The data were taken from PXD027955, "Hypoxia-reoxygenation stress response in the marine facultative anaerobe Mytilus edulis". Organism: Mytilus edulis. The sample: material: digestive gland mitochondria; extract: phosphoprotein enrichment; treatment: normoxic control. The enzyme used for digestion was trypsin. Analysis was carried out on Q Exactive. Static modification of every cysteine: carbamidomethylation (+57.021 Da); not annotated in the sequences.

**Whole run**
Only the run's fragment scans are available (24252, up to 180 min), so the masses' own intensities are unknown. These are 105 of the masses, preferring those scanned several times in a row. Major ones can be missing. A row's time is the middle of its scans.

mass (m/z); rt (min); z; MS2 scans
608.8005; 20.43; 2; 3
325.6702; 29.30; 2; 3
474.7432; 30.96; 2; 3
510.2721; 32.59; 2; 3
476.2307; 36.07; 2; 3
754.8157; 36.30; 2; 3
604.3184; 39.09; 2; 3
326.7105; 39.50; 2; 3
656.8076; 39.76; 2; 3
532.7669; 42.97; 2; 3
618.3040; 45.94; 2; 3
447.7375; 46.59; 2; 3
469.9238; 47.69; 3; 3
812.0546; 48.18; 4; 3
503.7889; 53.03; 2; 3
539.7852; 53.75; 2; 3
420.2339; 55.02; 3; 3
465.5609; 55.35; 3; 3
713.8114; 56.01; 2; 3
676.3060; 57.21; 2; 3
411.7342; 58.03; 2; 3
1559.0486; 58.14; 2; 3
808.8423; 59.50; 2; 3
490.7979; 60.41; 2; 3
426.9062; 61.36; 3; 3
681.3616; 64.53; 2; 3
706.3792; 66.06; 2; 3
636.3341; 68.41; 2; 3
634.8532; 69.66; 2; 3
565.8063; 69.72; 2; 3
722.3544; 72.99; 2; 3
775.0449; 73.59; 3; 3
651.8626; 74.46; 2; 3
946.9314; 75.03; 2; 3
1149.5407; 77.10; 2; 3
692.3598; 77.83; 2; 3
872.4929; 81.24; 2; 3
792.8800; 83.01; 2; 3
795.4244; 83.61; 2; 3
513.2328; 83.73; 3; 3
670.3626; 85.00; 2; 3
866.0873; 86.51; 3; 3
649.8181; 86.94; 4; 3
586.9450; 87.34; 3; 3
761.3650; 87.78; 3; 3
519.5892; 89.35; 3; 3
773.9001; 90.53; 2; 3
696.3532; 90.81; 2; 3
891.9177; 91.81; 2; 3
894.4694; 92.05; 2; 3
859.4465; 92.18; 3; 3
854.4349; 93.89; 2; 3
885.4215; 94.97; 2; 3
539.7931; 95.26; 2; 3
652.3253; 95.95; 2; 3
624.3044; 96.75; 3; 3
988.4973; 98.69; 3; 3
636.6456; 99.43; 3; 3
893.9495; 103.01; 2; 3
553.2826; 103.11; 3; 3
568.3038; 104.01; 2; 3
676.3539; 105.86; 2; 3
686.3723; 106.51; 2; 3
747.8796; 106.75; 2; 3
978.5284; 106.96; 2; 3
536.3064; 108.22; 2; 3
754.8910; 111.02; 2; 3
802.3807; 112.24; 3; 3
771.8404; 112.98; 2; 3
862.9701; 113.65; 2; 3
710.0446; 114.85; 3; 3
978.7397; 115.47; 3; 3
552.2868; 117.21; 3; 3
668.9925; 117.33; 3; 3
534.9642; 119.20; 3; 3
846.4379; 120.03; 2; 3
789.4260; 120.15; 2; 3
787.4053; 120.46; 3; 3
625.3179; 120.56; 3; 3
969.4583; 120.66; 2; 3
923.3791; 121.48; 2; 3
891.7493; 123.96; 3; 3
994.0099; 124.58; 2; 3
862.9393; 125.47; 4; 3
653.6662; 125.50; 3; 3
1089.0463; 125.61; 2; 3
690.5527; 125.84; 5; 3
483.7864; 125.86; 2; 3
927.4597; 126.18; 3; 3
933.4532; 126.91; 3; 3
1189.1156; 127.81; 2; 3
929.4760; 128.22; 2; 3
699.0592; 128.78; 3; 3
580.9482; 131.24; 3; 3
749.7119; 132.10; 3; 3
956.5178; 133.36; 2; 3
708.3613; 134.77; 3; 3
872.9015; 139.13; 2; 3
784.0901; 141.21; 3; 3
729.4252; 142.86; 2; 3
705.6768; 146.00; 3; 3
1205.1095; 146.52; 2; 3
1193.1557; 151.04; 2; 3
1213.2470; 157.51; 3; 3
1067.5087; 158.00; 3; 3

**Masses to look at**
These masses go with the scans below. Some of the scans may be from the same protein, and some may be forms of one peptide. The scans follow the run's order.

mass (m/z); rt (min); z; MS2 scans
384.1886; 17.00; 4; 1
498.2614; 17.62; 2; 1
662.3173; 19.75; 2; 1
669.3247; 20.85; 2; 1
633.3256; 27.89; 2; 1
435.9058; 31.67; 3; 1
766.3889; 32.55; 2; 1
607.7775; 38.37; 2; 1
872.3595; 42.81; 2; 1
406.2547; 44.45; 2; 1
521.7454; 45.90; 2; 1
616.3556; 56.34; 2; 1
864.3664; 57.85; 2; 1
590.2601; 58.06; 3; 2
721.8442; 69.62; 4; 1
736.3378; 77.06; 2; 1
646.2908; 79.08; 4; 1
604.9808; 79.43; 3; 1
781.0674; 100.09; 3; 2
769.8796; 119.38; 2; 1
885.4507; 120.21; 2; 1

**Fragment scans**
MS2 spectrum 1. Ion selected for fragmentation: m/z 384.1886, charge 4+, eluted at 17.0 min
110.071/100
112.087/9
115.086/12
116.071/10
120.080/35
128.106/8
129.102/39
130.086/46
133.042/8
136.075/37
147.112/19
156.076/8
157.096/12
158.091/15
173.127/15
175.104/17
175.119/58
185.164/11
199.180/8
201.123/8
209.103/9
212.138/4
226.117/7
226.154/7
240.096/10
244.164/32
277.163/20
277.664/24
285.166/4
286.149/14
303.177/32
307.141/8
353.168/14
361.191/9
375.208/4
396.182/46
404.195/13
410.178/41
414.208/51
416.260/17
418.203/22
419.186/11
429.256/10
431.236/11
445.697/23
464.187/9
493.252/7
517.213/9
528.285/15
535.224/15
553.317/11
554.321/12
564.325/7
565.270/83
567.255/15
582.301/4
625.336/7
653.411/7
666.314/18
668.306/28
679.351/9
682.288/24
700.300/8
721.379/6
Peak identities: 175.119 -> y(1), 303.177 -> y(2), 431.236 -> y(3), 528.285 -> y(4), 625.336 -> y(5), 700.300 -> b(6), 419.186 -> b(7)++, 158.091 -> y(1)-NH3, 285.166 -> y(2)-H2O, 286.149 -> y(2)-NH3, 414.208 -> y(3)-NH3, 679.351 -> y(6)-NH3, 240.096 -> b(2)-H2O, 464.187 -> b(4)-H2O, 535.224 -> b(5)-H2O, 682.288 -> b(6)-H2O, 410.178 -> b(7)-H2O++, 445.697 -> b(8)-H2O++, 209.103 -> int(HA), 226.117 -> int(PQ), 110.071 -> immonium H, 112.087 -> immonium R-NH3, 120.080 -> immonium F
Putative peptide: EQHSAFHAPPQQR picked at isotope +1
Match confidence: near certain, 99%
Other contenders: -

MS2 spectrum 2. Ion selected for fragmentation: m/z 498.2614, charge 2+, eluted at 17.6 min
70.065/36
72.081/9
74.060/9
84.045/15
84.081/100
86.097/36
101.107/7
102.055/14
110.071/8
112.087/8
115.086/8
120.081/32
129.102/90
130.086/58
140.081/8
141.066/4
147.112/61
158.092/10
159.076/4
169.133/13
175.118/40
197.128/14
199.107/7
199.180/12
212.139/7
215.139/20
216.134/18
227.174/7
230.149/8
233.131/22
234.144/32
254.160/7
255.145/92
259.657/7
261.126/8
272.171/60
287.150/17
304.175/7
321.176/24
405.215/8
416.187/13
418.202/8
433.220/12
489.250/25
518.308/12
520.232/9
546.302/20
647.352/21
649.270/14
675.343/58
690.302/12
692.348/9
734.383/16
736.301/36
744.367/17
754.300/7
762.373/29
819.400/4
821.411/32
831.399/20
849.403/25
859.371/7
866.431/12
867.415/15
Peak identities: 147.112 -> y(1), 234.144 -> y(2), 321.176 -> y(3), 692.348 -> y(6), 304.175 -> b(2), 433.220 -> b(3), 546.302 -> b(4), 675.343 -> b(5), 762.373 -> b(6), 849.403 -> b(7), 129.102 -> y(1)-H2O, 130.086 -> y(1)-NH3, 216.134 -> y(2)-H2O, 287.150 -> b(2)-NH3, 416.187 -> b(3)-NH3, 744.367 -> b(6)-H2O, 831.399 -> b(7)-H2O, 518.308 -> a(4), 647.352 -> a(5), 734.383 -> a(6), 821.411 -> a(7), 489.250 -> prec-H2O++, 84.045 -> immonium E-H2O, 84.081 -> immonium K-NH3, 86.097 -> immonium L/I, 101.107 -> immonium K, 102.055 -> immonium E, 112.087 -> immonium R-NH3, 120.081 -> immonium F
Putative peptide: FREIESSK
Match confidence: near certain, 99%
Other contenders: -

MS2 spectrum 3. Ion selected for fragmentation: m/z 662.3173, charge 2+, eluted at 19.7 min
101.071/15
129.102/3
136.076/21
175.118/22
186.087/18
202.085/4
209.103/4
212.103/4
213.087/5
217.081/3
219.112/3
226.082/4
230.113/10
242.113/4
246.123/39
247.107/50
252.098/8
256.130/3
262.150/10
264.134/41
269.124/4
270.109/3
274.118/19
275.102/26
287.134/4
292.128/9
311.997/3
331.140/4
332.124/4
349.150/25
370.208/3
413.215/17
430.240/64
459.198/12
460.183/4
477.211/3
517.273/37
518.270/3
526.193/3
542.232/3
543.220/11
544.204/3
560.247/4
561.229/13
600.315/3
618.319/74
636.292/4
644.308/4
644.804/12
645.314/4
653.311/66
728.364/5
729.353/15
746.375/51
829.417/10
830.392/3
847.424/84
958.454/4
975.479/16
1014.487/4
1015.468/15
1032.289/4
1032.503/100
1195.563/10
Peak identities: 175.118 -> y(1), 262.150 -> y(2), 430.240 -> y(4), 517.273 -> y(5), 618.319 -> y(6), 746.375 -> y(7), 847.424 -> y(8), 975.479 -> y(9), 1032.503 -> y(10), 1195.563 -> y(11), 292.128 -> b(2), 349.150 -> b(3), 477.211 -> b(4), 413.215 -> y(4)-NH3, 728.364 -> y(7)-H2O, 729.353 -> y(7)-NH3, 829.417 -> y(8)-H2O, 830.392 -> y(8)-NH3, 958.454 -> y(9)-NH3, 1014.487 -> y(10)-H2O, 1015.468 -> y(10)-NH3, 274.118 -> b(2)-H2O, 275.102 -> b(2)-NH3, 331.140 -> b(3)-H2O, 332.124 -> b(3)-NH3, 459.198 -> b(4)-H2O, 460.183 -> b(4)-NH3, 560.247 -> b(5)-H2O, 561.229 -> b(5)-NH3, 101.071 -> a(1), 264.134 -> a(2), 653.311 -> prec-H2O++, 186.087 -> int(GQ), 212.103 -> int(QT-H2O), 230.113 -> int(QT), 256.130 -> int(SPA), 269.124 -> int(GQT-H2O), 287.134 -> int(GQT), 136.076 -> immonium Y
Putative peptide: QYGQTQTSPASR
Match confidence: near certain, 99%
Other contenders: -

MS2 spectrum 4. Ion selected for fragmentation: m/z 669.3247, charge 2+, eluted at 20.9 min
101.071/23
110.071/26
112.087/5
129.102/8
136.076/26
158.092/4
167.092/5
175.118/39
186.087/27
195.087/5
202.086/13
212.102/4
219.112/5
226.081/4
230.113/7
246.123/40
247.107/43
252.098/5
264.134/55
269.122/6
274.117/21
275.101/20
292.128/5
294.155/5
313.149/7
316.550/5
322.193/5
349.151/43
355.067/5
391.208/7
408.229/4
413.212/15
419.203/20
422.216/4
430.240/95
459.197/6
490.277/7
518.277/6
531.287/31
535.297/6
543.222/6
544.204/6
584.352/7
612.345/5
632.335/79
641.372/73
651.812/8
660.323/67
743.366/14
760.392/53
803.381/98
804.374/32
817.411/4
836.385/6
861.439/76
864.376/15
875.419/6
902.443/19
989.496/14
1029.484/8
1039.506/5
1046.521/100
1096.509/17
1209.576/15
Peak identities: -
Putative peptide: no reliable match

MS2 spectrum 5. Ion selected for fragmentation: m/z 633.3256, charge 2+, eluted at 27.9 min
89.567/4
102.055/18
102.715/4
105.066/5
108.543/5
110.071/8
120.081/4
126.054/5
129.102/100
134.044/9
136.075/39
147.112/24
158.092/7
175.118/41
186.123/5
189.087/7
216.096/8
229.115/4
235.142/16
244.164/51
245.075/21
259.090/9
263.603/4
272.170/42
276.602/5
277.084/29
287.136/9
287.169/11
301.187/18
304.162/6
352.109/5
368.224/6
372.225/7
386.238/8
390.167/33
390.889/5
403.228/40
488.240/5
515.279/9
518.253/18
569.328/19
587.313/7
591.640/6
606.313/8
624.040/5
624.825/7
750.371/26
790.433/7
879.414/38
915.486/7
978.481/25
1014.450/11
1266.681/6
Peak identities: 175.118 -> y(1), 272.170 -> y(2), 488.240 -> y(4), 587.313 -> y(5), 750.371 -> y(6), 879.414 -> y(7), 978.481 -> y(8), 287.169 -> b(3), 386.238 -> b(4), 515.279 -> b(5), 158.092 -> y(1)-NH3, 368.224 -> b(4)-H2O, 102.055 -> immonium E, 136.075 -> immonium Y
Putative peptide: TGKVEYVSEPR picked at isotope +1
Match confidence: very likely, 90%
Other contenders: -

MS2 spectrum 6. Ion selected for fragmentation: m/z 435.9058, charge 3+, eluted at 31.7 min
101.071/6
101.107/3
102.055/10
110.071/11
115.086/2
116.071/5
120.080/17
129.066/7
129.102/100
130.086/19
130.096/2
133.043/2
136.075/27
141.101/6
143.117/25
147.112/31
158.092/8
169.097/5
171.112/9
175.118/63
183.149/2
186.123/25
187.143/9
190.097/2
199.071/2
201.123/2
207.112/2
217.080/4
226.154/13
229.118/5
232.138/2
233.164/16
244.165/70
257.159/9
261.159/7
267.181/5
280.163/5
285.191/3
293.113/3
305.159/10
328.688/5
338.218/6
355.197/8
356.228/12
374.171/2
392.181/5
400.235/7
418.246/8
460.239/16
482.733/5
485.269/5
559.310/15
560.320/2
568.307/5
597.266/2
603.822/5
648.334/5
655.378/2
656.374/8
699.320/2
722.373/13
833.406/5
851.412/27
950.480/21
Peak identities: 147.112 -> y(1), 244.165 -> y(2), 460.239 -> y(4), 559.310 -> y(5), 722.373 -> y(6), 851.412 -> y(7), 950.480 -> y(8), 568.307 -> y(10)++, 603.822 -> y(11)++, 171.112 -> b(2), 356.228 -> b(4), 129.102 -> y(1)-H2O, 130.086 -> y(1)-NH3, 226.154 -> y(2)-H2O, 355.197 -> y(3)-H2O, 833.406 -> y(7)-H2O, 338.218 -> b(4)-H2O, 143.117 -> a(2), 101.071 -> int(AG-CO), 129.066 -> int(AG), 186.123 -> int(GK), 199.071 -> int(SE-H2O), 201.123 -> int(VE-CO), 217.080 -> int(SE), 229.118 -> int(VE), 257.159 -> int(AGK), 285.191 -> int(GKV), 293.113 -> int(EY), 374.171 -> int(VEY-H2O), 392.181 -> int(VEY), 101.107 -> immonium K, 102.055 -> immonium E, 136.075 -> immonium Y
Putative peptide: VAGKVEYVSEPK
Match confidence: near certain, 99%
Other contenders: -

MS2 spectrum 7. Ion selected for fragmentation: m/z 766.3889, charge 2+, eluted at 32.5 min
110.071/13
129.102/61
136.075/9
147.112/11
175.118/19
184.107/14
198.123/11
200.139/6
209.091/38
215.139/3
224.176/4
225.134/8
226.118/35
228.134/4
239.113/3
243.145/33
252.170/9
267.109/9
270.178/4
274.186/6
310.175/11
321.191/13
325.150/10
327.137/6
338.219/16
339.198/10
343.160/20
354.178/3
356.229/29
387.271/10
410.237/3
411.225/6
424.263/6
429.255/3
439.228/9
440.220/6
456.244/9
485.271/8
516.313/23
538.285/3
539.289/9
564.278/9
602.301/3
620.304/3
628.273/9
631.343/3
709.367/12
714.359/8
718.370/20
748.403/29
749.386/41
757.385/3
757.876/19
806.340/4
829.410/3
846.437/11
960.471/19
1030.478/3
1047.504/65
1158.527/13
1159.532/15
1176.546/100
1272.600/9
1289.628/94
Peak identities: 175.118 -> y(1), 274.186 -> y(2), 387.271 -> y(3), 516.313 -> y(4), 631.343 -> y(5), 718.370 -> y(6), 846.437 -> y(7), 960.471 -> y(8), 1047.504 -> y(9), 1176.546 -> y(10), 1289.628 -> y(11), 709.367 -> y(12)++, 243.145 -> b(2), 356.229 -> b(3), 485.271 -> b(4), 829.410 -> y(7)-NH3, 1030.478 -> y(9)-NH3, 1158.527 -> y(10)-H2O, 1272.600 -> y(11)-NH3, 225.134 -> b(2)-H2O, 226.118 -> b(2)-NH3, 338.219 -> b(3)-H2O, 757.385 -> prec-H2O++, 757.876 -> prec-NH3++, 1159.532 -> y(10)-H2O 13C
Putative peptide: NKLESNQSDEIVR
Match confidence: near certain, 99%
Other contenders: -

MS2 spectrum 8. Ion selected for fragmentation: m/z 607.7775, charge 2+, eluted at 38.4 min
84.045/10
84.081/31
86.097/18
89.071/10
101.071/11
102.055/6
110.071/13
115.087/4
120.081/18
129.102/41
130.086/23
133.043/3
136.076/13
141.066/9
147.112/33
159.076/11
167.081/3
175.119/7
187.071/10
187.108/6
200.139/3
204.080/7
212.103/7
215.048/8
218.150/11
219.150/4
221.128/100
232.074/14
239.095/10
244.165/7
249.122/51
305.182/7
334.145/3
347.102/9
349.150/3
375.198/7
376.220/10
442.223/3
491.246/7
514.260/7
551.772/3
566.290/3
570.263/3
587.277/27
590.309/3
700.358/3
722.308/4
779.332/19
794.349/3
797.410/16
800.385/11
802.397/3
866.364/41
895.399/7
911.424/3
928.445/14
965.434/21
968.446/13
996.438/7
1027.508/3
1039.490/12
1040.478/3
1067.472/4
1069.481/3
Peak identities: 147.112 -> y(1), 375.198 -> y(4), 587.277 -> y(6), 700.358 -> y(7), 797.410 -> y(8), 232.074 -> b(2), 129.102 -> y(1)-H2O, 130.086 -> y(1)-NH3, 187.108 -> y(2)-NH3, 204.080 -> a(2), 347.102 -> int(CAD), 84.081 -> immonium K-NH3, 86.097 -> immonium L/I, 133.043 -> immonium C(cam)
Putative peptide: ACADPLPDNGGK
Match confidence: very likely, 95%
Other contenders: -
Likely also present: TFVSGACDASAK/2 at m/z 607.28, with 218.150 -> y(2), 249.122 -> b(2), 305.182 -> y(3), 376.220 -> y(4), 491.246 -> y(5), 722.308 -> y(7), 779.332 -> y(8), 866.364 -> y(9), 965.434 -> y(10)

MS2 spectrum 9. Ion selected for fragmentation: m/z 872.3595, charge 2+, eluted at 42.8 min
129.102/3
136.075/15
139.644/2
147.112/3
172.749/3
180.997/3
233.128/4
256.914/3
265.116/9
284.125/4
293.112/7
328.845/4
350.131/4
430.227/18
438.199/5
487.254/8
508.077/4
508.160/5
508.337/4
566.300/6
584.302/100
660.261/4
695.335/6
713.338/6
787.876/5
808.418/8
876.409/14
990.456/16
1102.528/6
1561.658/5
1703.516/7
Peak identities: 147.112 -> y(1), 430.227 -> y(4), 487.254 -> y(5), 584.302 -> y(6), 713.338 -> y(7), 876.409 -> y(8), 990.456 -> y(9), 293.112 -> b(2), 350.131 -> b(3), 129.102 -> y(1)-H2O, 566.300 -> y(6)-H2O, 695.335 -> y(7)-H2O, 265.116 -> a(2), 284.125 -> int(EPG), 438.199 -> int(PGPGE), 136.075 -> immonium Y
Putative peptide: YEGEM(+15.99)QNYEPGPGEK
Match confidence: near certain, 99%
Other contenders: -

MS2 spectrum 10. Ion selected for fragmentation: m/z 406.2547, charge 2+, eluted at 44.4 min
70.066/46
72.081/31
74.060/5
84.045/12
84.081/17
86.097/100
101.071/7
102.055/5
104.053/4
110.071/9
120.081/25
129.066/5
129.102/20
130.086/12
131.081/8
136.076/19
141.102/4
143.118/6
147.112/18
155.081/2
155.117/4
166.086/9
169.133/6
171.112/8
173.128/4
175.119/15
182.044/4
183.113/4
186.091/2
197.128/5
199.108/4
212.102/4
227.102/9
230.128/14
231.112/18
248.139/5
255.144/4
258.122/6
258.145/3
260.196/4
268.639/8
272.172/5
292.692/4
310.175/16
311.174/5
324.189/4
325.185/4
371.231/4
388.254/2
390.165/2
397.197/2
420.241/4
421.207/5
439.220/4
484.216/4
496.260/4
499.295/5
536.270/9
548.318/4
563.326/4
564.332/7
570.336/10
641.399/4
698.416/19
Peak identities: 147.112 -> y(1), 260.196 -> y(2), 388.254 -> y(3), 292.692 -> y(5)++, 641.399 -> y(6), 698.416 -> y(7), 171.112 -> b(2), 325.185 -> b(4), 129.102 -> y(1)-H2O, 130.086 -> y(1)-NH3, 371.231 -> y(3)-NH3, 143.118 -> a(2), 155.081 -> int(GP), 169.133 -> int(PV-CO), 197.128 -> int(PV), 212.102 -> int(GGP), 70.066 -> immonium P, 72.081 -> immonium V, 84.045 -> immonium Q-NH3, 84.081 -> immonium K-NH3, 86.097 -> immonium L/I, 101.071 -> immonium Q
Putative peptide: LGGPVQLK
Match confidence: near certain, 99%
Other contenders: -

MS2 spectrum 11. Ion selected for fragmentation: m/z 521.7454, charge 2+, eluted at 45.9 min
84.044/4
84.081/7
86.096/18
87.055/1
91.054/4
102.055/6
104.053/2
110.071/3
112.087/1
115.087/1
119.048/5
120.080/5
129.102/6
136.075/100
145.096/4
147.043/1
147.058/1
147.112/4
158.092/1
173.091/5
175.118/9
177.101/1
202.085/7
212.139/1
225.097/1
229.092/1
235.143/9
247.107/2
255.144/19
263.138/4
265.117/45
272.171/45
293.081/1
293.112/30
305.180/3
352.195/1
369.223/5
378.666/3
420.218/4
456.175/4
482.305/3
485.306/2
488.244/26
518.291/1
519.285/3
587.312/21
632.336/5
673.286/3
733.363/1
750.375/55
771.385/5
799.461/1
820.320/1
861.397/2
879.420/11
Peak identities: 175.118 -> y(1), 272.171 -> y(2), 488.244 -> y(4), 587.312 -> y(5), 750.375 -> y(6), 879.420 -> y(7), 293.112 -> b(2), 456.175 -> b(3), 158.092 -> y(1)-NH3, 255.144 -> y(2)-NH3, 265.117 -> a(2), 235.143 -> int(YV-CO), 263.138 -> int(YV), 84.044 -> immonium E-H2O, 102.055 -> immonium E, 112.087 -> immonium R-NH3, 136.075 -> immonium Y
Putative peptide: YEYVSEPR
Match confidence: near certain, 99%
Other contenders: -

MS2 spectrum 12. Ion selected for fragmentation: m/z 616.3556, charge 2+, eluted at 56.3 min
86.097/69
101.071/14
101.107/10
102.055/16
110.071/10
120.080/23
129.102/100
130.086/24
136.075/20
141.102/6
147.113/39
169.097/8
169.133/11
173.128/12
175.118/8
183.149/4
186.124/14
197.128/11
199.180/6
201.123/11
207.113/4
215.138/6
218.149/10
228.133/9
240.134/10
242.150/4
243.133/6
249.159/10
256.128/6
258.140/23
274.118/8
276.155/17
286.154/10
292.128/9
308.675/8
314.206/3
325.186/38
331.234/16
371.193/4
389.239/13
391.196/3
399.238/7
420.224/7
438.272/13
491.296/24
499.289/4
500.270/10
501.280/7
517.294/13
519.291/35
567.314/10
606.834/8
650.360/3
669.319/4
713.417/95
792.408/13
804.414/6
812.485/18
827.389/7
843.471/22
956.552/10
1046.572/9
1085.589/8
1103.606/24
Peak identities: 147.113 -> y(1), 276.155 -> y(2), 389.239 -> y(3), 517.294 -> y(4), 713.417 -> y(6), 812.485 -> y(7), 1103.606 -> y(10), 186.124 -> b(2), 420.224 -> b(4), 519.291 -> b(5), 308.675 -> b(6)++, 843.471 -> b(8), 956.552 -> b(9), 1085.589 -> b(10), 129.102 -> y(1)-H2O, 130.086 -> y(1)-NH3, 499.289 -> y(4)-H2O, 500.270 -> y(4)-NH3, 169.097 -> b(2)-NH3, 256.128 -> b(3)-NH3, 501.280 -> b(5)-H2O, 101.107 -> a(1), 491.296 -> a(5), 169.133 -> int(VP-CO), 197.128 -> int(VP), 215.138 -> int(LE-CO), 228.133 -> int(VQ), 242.150 -> int(QL), 243.133 -> int(LE), 274.118 -> int(GSF-H2O), 292.128 -> int(GSF), 325.186 -> int(PVQ), 371.193 -> int(QLE), 391.196 -> int(GSFV), 438.272 -> int(PVQL), 567.314 -> int(PVQLE), 86.097 -> immonium L/I, 101.071 -> immonium Q, 102.055 -> immonium E, 120.080 -> immonium F
Putative peptide: KGSFVPVQLEK
Match confidence: near certain, 99%
Other contenders: -

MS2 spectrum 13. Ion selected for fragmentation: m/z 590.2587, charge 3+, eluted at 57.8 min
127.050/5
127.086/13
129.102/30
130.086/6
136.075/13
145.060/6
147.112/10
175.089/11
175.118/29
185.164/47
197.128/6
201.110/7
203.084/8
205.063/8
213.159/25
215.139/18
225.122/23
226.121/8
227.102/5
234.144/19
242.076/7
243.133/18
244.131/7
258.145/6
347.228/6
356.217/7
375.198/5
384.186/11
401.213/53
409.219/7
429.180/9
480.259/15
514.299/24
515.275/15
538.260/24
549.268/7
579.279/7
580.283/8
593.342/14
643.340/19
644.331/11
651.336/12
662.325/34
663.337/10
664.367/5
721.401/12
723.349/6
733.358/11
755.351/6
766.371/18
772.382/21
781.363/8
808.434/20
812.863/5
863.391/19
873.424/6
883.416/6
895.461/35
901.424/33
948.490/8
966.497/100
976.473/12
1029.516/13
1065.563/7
Peak identities: 175.118 -> y(1), 401.213 -> y(3), 201.110 -> y(3)++, 514.299 -> y(4), 643.340 -> y(5), 772.382 -> y(6), 901.424 -> y(7), 1029.516 -> y(8), 755.351 -> y(12)++, 812.863 -> y(13)++, 145.060 -> b(2), 384.186 -> y(3)-NH3, 883.416 -> y(7)-H2O, 580.283 -> y(9)-NH3++, 723.349 -> y(12)-CH4SO++, 127.050 -> b(2)-H2O, 242.076 -> b(3)-H2O
Putative peptide: GSDGM(+15.99)EFKEEELPER
Match confidence: near certain, 99%
Other contenders: -

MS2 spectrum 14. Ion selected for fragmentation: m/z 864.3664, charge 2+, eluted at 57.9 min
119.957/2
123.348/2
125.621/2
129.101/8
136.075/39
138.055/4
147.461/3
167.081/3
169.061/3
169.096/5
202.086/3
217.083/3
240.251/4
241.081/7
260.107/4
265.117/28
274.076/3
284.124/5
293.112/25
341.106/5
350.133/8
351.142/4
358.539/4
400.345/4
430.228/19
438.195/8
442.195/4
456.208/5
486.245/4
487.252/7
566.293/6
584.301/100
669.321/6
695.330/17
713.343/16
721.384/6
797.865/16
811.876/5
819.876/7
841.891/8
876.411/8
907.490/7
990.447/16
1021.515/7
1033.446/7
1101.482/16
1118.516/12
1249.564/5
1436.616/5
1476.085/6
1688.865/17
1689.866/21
Relative to scan 9, the neutral mass is about 15.99 Da lighter. The peaks in common include that scan's b(2), b(3), y(4), y(5), y(6), y(7), y(8) and y(9).
Peak identities: 430.228 -> y(4), 487.252 -> y(5), 584.301 -> y(6), 713.343 -> y(7), 876.411 -> y(8), 990.447 -> y(9), 1118.516 -> y(10), 293.112 -> b(2), 350.133 -> b(3), 129.101 -> y(1)-H2O, 566.293 -> y(6)-H2O, 695.330 -> y(7)-H2O, 1101.482 -> y(10)-NH3, 265.117 -> a(2), 260.107 -> int(MQ), 284.124 -> int(EPG), 438.195 -> int(PGPGE), 136.075 -> immonium Y
Putative peptide: YEGEMQNYEPGPGEK
Match confidence: near certain, 99%
Other contenders: -

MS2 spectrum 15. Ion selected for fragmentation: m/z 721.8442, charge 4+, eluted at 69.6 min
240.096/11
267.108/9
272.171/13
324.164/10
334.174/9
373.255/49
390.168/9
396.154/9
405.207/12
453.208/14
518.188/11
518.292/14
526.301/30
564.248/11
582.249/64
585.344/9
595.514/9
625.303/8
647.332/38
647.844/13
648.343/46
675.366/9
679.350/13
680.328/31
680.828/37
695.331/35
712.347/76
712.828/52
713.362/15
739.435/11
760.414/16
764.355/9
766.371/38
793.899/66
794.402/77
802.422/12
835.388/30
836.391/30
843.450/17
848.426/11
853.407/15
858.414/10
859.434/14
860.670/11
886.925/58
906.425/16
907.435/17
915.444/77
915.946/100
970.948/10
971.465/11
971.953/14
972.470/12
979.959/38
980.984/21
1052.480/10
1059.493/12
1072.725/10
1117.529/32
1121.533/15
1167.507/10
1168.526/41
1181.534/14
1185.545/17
Peak identities: 373.255 -> y(3), 526.301 -> y(9)++, 647.844 -> y(11)++, 793.899 -> y(13)++, 858.414 -> y(14)++, 886.925 -> y(15)++, 915.444 -> y(16)++, 979.959 -> y(17)++, 324.164 -> b(3), 453.208 -> b(4), 582.249 -> b(5), 695.331 -> b(6), 766.371 -> b(7), 853.407 -> b(8), 1167.507 -> b(12), 970.948 -> y(17)-H2O++, 564.248 -> b(5)-H2O, 835.388 -> b(8)-H2O, 906.425 -> b(9)-H2O, 679.350 -> int(PVRNPD), 648.343 -> y(11)++ 13C, 794.402 -> y(13)++ 13C, 836.391 -> b(8)-H2O 13C, 907.435 -> b(9)-H2O 13C, 915.946 -> y(16)++ 13C
Putative peptide: SVHEEIASAEGGEYENEPVRNPDVVR picked at isotope +2
Match confidence: near certain, 99%
Other contenders: -

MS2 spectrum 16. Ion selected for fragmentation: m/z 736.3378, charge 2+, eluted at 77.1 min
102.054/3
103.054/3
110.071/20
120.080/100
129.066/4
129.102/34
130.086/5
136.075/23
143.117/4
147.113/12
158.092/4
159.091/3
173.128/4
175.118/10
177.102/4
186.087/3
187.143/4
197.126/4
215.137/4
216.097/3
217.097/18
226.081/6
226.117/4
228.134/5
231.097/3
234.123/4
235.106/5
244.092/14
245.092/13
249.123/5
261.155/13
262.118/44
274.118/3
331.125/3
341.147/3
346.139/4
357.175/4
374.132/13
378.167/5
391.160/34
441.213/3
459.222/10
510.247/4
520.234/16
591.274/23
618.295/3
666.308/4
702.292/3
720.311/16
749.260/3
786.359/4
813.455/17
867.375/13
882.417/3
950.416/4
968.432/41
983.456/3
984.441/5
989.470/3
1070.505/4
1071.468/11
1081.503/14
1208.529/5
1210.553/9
Peak identities: 147.113 -> y(1), 261.155 -> y(2), 520.234 -> y(5), 591.274 -> y(6), 720.311 -> y(7), 867.375 -> y(8), 968.432 -> y(9), 1081.503 -> y(10), 1210.553 -> y(11), 262.118 -> b(2), 391.160 -> b(3), 129.102 -> y(1)-H2O, 130.086 -> y(1)-NH3, 950.416 -> y(9)-H2O, 245.092 -> b(2)-NH3, 374.132 -> b(3)-NH3, 234.123 -> a(2), 129.066 -> int(AG), 187.143 -> int(IT-CO), 197.126 -> int(IT-H2O), 215.137 -> int(IT), 216.097 -> int(AGS), 226.081 -> int(NE-H2O), 244.092 -> int(NE), 249.123 -> int(TF), 331.125 -> int(AGSD), 357.175 -> int(NEI), 378.167 -> int(TFE), 102.054 -> immonium E, 120.080 -> immonium F
Putative peptide: FNEITFEAGSDNK
Match confidence: near certain, 99%
Other contenders: -

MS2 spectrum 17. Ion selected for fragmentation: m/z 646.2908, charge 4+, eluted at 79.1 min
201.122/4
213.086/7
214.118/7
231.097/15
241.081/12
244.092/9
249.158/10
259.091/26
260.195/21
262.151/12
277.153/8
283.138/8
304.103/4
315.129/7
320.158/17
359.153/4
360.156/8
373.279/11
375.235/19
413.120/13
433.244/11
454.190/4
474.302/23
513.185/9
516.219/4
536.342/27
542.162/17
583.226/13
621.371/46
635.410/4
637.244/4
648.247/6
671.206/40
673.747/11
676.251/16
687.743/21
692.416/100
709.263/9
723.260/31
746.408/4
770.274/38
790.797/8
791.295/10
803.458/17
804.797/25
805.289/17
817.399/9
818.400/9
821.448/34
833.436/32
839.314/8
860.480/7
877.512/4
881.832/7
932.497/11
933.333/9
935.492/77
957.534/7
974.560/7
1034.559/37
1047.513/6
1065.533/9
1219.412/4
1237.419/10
Peak identities: 260.195 -> y(2), 373.279 -> y(3), 536.342 -> y(4), 635.410 -> y(5), 877.512 -> y(8), 974.560 -> y(9), 413.120 -> b(3), 542.162 -> b(4), 671.206 -> b(5), 770.274 -> b(6), 933.333 -> b(7), 1237.419 -> b(10), 687.743 -> b(11)++, 723.260 -> b(12)++, 804.797 -> b(13)++, 881.832 -> b(15)++, 803.458 -> y(7)-NH3, 860.480 -> y(8)-NH3, 957.534 -> y(9)-NH3, 1219.412 -> b(10)-H2O, 283.138 -> int(PGQ), 320.158 -> int(GVY), 433.244 -> int(GVYL)
Putative peptide: DCHEEVYCGSHAYPGQGVYLLK
Match confidence: near certain, 99%
Other contenders: -

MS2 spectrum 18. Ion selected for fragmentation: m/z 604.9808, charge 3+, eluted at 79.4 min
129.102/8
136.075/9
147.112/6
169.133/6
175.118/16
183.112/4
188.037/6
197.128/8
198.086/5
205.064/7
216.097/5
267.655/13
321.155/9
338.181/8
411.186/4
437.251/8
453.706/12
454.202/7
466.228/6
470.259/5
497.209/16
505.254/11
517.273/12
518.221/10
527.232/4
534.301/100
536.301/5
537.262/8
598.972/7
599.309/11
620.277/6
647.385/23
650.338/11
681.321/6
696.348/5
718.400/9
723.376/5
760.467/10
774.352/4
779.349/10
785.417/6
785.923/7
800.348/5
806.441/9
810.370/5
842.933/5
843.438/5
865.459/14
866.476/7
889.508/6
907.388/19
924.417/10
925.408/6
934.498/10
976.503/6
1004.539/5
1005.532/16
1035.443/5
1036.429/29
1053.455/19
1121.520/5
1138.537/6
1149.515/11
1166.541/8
Peak identities: 175.118 -> y(1), 338.181 -> y(2), 437.251 -> y(3), 534.301 -> y(4), 267.655 -> y(4)++, 647.385 -> y(5), 760.467 -> y(6), 889.508 -> y(7), 1004.539 -> y(8), 785.417 -> y(13)++, 842.933 -> y(14)++, 924.417 -> b(8), 1053.455 -> b(9), 527.232 -> b(9)++, 1166.541 -> b(10), 321.155 -> y(2)-NH3, 517.273 -> y(4)-NH3, 497.209 -> b(4)-NH3, 907.388 -> b(8)-NH3, 453.706 -> b(8)-H2O++, 454.202 -> b(8)-NH3++, 1035.443 -> b(9)-H2O, 1036.429 -> b(9)-NH3, 518.221 -> b(9)-H2O++, 1149.515 -> b(10)-NH3, 216.097 -> a(2), 1138.537 -> a(10), 598.972 -> prec-H2O+++, 169.133 -> int(PV-CO), 197.128 -> int(PV), 411.186 -> int(PPTD), 136.075 -> immonium Y, 599.309 -> prec-H2O+++ 13C, 785.923 -> y(13)++ 13C, 843.438 -> y(14)++ 13C
Putative peptide: QDNRPPTDEIIPVYR
Match confidence: near certain, 99%
Other contenders: -

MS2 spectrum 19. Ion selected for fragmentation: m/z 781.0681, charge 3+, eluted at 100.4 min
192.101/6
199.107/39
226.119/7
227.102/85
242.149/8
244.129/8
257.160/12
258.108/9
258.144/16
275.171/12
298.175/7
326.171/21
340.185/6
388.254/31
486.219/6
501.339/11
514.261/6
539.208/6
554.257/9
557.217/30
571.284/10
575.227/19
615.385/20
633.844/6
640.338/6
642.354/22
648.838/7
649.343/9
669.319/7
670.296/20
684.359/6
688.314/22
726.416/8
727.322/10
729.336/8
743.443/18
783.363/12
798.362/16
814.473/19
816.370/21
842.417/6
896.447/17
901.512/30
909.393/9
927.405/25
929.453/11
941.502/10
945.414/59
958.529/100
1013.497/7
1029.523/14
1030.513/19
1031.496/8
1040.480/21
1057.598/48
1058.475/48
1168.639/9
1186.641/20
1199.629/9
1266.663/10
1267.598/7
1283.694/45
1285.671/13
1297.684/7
Peak identities: 275.171 -> y(2), 388.254 -> y(3), 501.339 -> y(4), 615.385 -> y(5), 743.443 -> y(6), 814.473 -> y(7), 901.512 -> y(8), 958.529 -> y(9), 1057.598 -> y(10), 1186.641 -> y(11), 1283.694 -> y(12), 642.354 -> y(12)++, 941.502 -> y(18)++, 575.227 -> b(5), 688.314 -> b(6), 816.370 -> b(8), 945.414 -> b(9), 257.160 -> y(2)-H2O, 258.144 -> y(2)-NH3, 726.416 -> y(6)-NH3, 1168.639 -> y(11)-H2O, 1266.663 -> y(12)-NH3, 633.844 -> y(12)-NH3++, 557.217 -> b(5)-H2O, 670.296 -> b(6)-H2O, 727.322 -> b(7)-H2O, 798.362 -> b(8)-H2O, 927.405 -> b(9)-H2O, 1040.480 -> b(10)-H2O, 199.107 -> int(PE-CO), 227.102 -> int(PE), 242.149 -> int(LQ), 244.129 -> int(DK), 258.108 -> int(GAE), 326.171 -> int(PEV), 340.185 -> int(ELP)
Putative peptide: ESDKDIGAELPEVGSAQNILQK
Match confidence: near certain, 99%
Other contenders: -

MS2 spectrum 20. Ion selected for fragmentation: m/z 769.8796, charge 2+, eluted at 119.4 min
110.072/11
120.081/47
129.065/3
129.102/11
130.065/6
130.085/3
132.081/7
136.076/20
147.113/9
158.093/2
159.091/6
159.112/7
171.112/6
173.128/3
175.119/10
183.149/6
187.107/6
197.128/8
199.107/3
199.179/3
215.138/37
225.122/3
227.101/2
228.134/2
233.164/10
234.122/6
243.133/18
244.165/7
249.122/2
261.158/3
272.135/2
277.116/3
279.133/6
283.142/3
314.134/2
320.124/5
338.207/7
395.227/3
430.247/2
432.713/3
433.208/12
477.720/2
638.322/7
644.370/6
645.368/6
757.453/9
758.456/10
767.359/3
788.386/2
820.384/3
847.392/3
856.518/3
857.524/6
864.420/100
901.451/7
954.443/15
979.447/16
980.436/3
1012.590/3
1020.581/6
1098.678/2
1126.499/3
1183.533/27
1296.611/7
Peak identities: 175.119 -> y(1), 638.322 -> y(5), 767.359 -> y(6), 864.420 -> y(7), 432.713 -> y(7)++, 979.447 -> y(8), 1183.533 -> y(10), 1296.611 -> y(11), 243.133 -> b(2), 158.093 -> y(1)-NH3, 272.135 -> y(2)-NH3, 847.392 -> y(7)-NH3, 225.122 -> b(2)-H2O, 338.207 -> b(3)-H2O, 395.227 -> b(4)-H2O, 215.138 -> a(2), 171.112 -> int(LG), 199.107 -> int(PE-CO), 227.101 -> int(PE), 249.122 -> int(TF), 320.124 -> int(GFD), 433.208 -> int(LGFD), 120.081 -> immonium F
Putative peptide: EILGFDPETTFNR
Match confidence: near certain, 99%
Other contenders: -

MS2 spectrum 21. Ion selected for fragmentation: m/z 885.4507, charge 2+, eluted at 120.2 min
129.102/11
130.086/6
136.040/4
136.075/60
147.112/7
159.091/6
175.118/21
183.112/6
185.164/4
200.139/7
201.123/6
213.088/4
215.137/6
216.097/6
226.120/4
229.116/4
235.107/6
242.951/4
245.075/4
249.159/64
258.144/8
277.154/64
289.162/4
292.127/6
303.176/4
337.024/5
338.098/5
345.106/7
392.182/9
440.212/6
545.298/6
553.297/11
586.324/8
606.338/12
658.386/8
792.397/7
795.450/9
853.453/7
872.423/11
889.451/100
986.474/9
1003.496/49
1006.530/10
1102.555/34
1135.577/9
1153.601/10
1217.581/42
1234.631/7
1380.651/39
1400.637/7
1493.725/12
Peak identities: 175.118 -> y(1), 606.338 -> y(5), 792.397 -> y(7), 889.451 -> y(8), 1003.496 -> y(9), 1102.555 -> y(10), 1217.581 -> y(11), 1380.651 -> y(12), 1493.725 -> y(13), 277.154 -> b(2), 553.297 -> b(4), 872.423 -> y(8)-NH3, 986.474 -> y(9)-NH3, 249.159 -> a(2), 392.182 -> int(LYD), 136.075 -> immonium Y
Putative peptide: YLLYDVNPGEGFNLR
Match confidence: near certain, 99%
Other contenders: -

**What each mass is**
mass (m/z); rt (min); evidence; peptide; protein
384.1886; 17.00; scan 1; EQHSAFHAPPQQR picked at isotope +1; C2 domain-containing protein (A0A8S3V1I7)
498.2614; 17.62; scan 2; FREIESSK; LIM zinc-binding domain-containing protein (A0A8S3VFX6)
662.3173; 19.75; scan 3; QYGQTQTSPASR; LIM zinc-binding domain-containing protein (A0A8S3VFX6)
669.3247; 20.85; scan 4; unknown; -
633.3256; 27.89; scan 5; TGKVEYVSEPR picked at isotope +1; LIM zinc-binding domain-containing protein (A0A8S3VFX6)
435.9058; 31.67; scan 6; VAGKVEYVSEPK; LIM zinc-binding domain-containing protein (A0A8S3VFX6)
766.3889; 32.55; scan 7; NKLESNQSDEIVR; LIM zinc-binding domain-containing protein (A0A8S3VFX6)
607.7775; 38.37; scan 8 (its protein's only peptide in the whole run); ACADPLPDNGGK; Sushi, von Willebrand factor type A, EGF and pentraxin domain-containing protein 1 (A0A8S3U7F9) (rests on one peptide)
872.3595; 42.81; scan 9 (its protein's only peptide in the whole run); YEGEM(+15.99)QNYEPGPGEK; HMGB2 (A0A8S3TJG9) (rests on one peptide)
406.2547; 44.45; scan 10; LGGPVQLK; C2 domain-containing protein (A0A8S3V1I7)
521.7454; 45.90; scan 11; YEYVSEPR; LIM zinc-binding domain-containing protein (A0A8S3VFX6)
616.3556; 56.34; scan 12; KGSFVPVQLEK; LIM zinc-binding domain-containing protein (A0A8S3VFX6)
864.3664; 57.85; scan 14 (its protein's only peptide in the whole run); YEGEMQNYEPGPGEK; HMGB2 (A0A8S3TJG9) (rests on one peptide)
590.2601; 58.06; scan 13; GSDGM(+15.99)EFKEEELPER; LIM zinc-binding domain-containing protein (A0A8S3VFX6)
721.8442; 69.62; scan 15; SVHEEIASAEGGEYENEPVRNPDVVR picked at isotope +2; LIM zinc-binding domain-containing protein (A0A8S3VFX6)
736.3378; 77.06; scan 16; FNEITFEAGSDNK; C2 domain-containing protein (A0A8S3V1I7)
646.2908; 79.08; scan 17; DCHEEVYCGSHAYPGQGVYLLK; Golgi resident protein GCP60 (A0A8S3QX20)
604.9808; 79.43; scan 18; QDNRPPTDEIIPVYR; Golgi resident protein GCP60 (A0A8S3QX20)
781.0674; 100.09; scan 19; ESDKDIGAELPEVGSAQNILQK; LIM zinc-binding domain-containing protein (A0A8S3VFX6)
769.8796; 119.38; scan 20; EILGFDPETTFNR; GDP-fucose protein O-fucosyltransferase 2 (A0A8S3SHF9)
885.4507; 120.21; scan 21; YLLYDVNPGEGFNLR; GDP-fucose protein O-fucosyltransferase 2 (A0A8S3SHF9)

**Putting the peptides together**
- Scans 1, 10 and 16: 3 peptides of C2 domain-containing protein (MEDL_63189, A0A8S3V1I7). These scans cover residues 130-137, 150-162 and 596-608 of its 990 residues.
- Scans 2, 3, 5, 6, 7, 11, 12, 13, 15 and 19: 10 peptides of LIM zinc-binding domain-containing protein (MEDL_68102, A0A8S3VFX6). These scans cover residues 47-59, 64-111, 133-144, 218-225, 299-309, 358-365, 409-423, 435-446 and 655-665 of its 750 residues.
- Scans 17 and 18: 2 peptides of Golgi resident protein GCP60 (MEDL_14066, A0A8S3QX20). These scans cover residues 404-418 and 420-441 of its 462 residues.
- Scans 20 and 21: 2 peptides of GDP-fucose protein O-fucosyltransferase 2 (MEDL_34464, A0A8S3SHF9). These scans cover residues 46-60 and 380-392 of its 411 residues.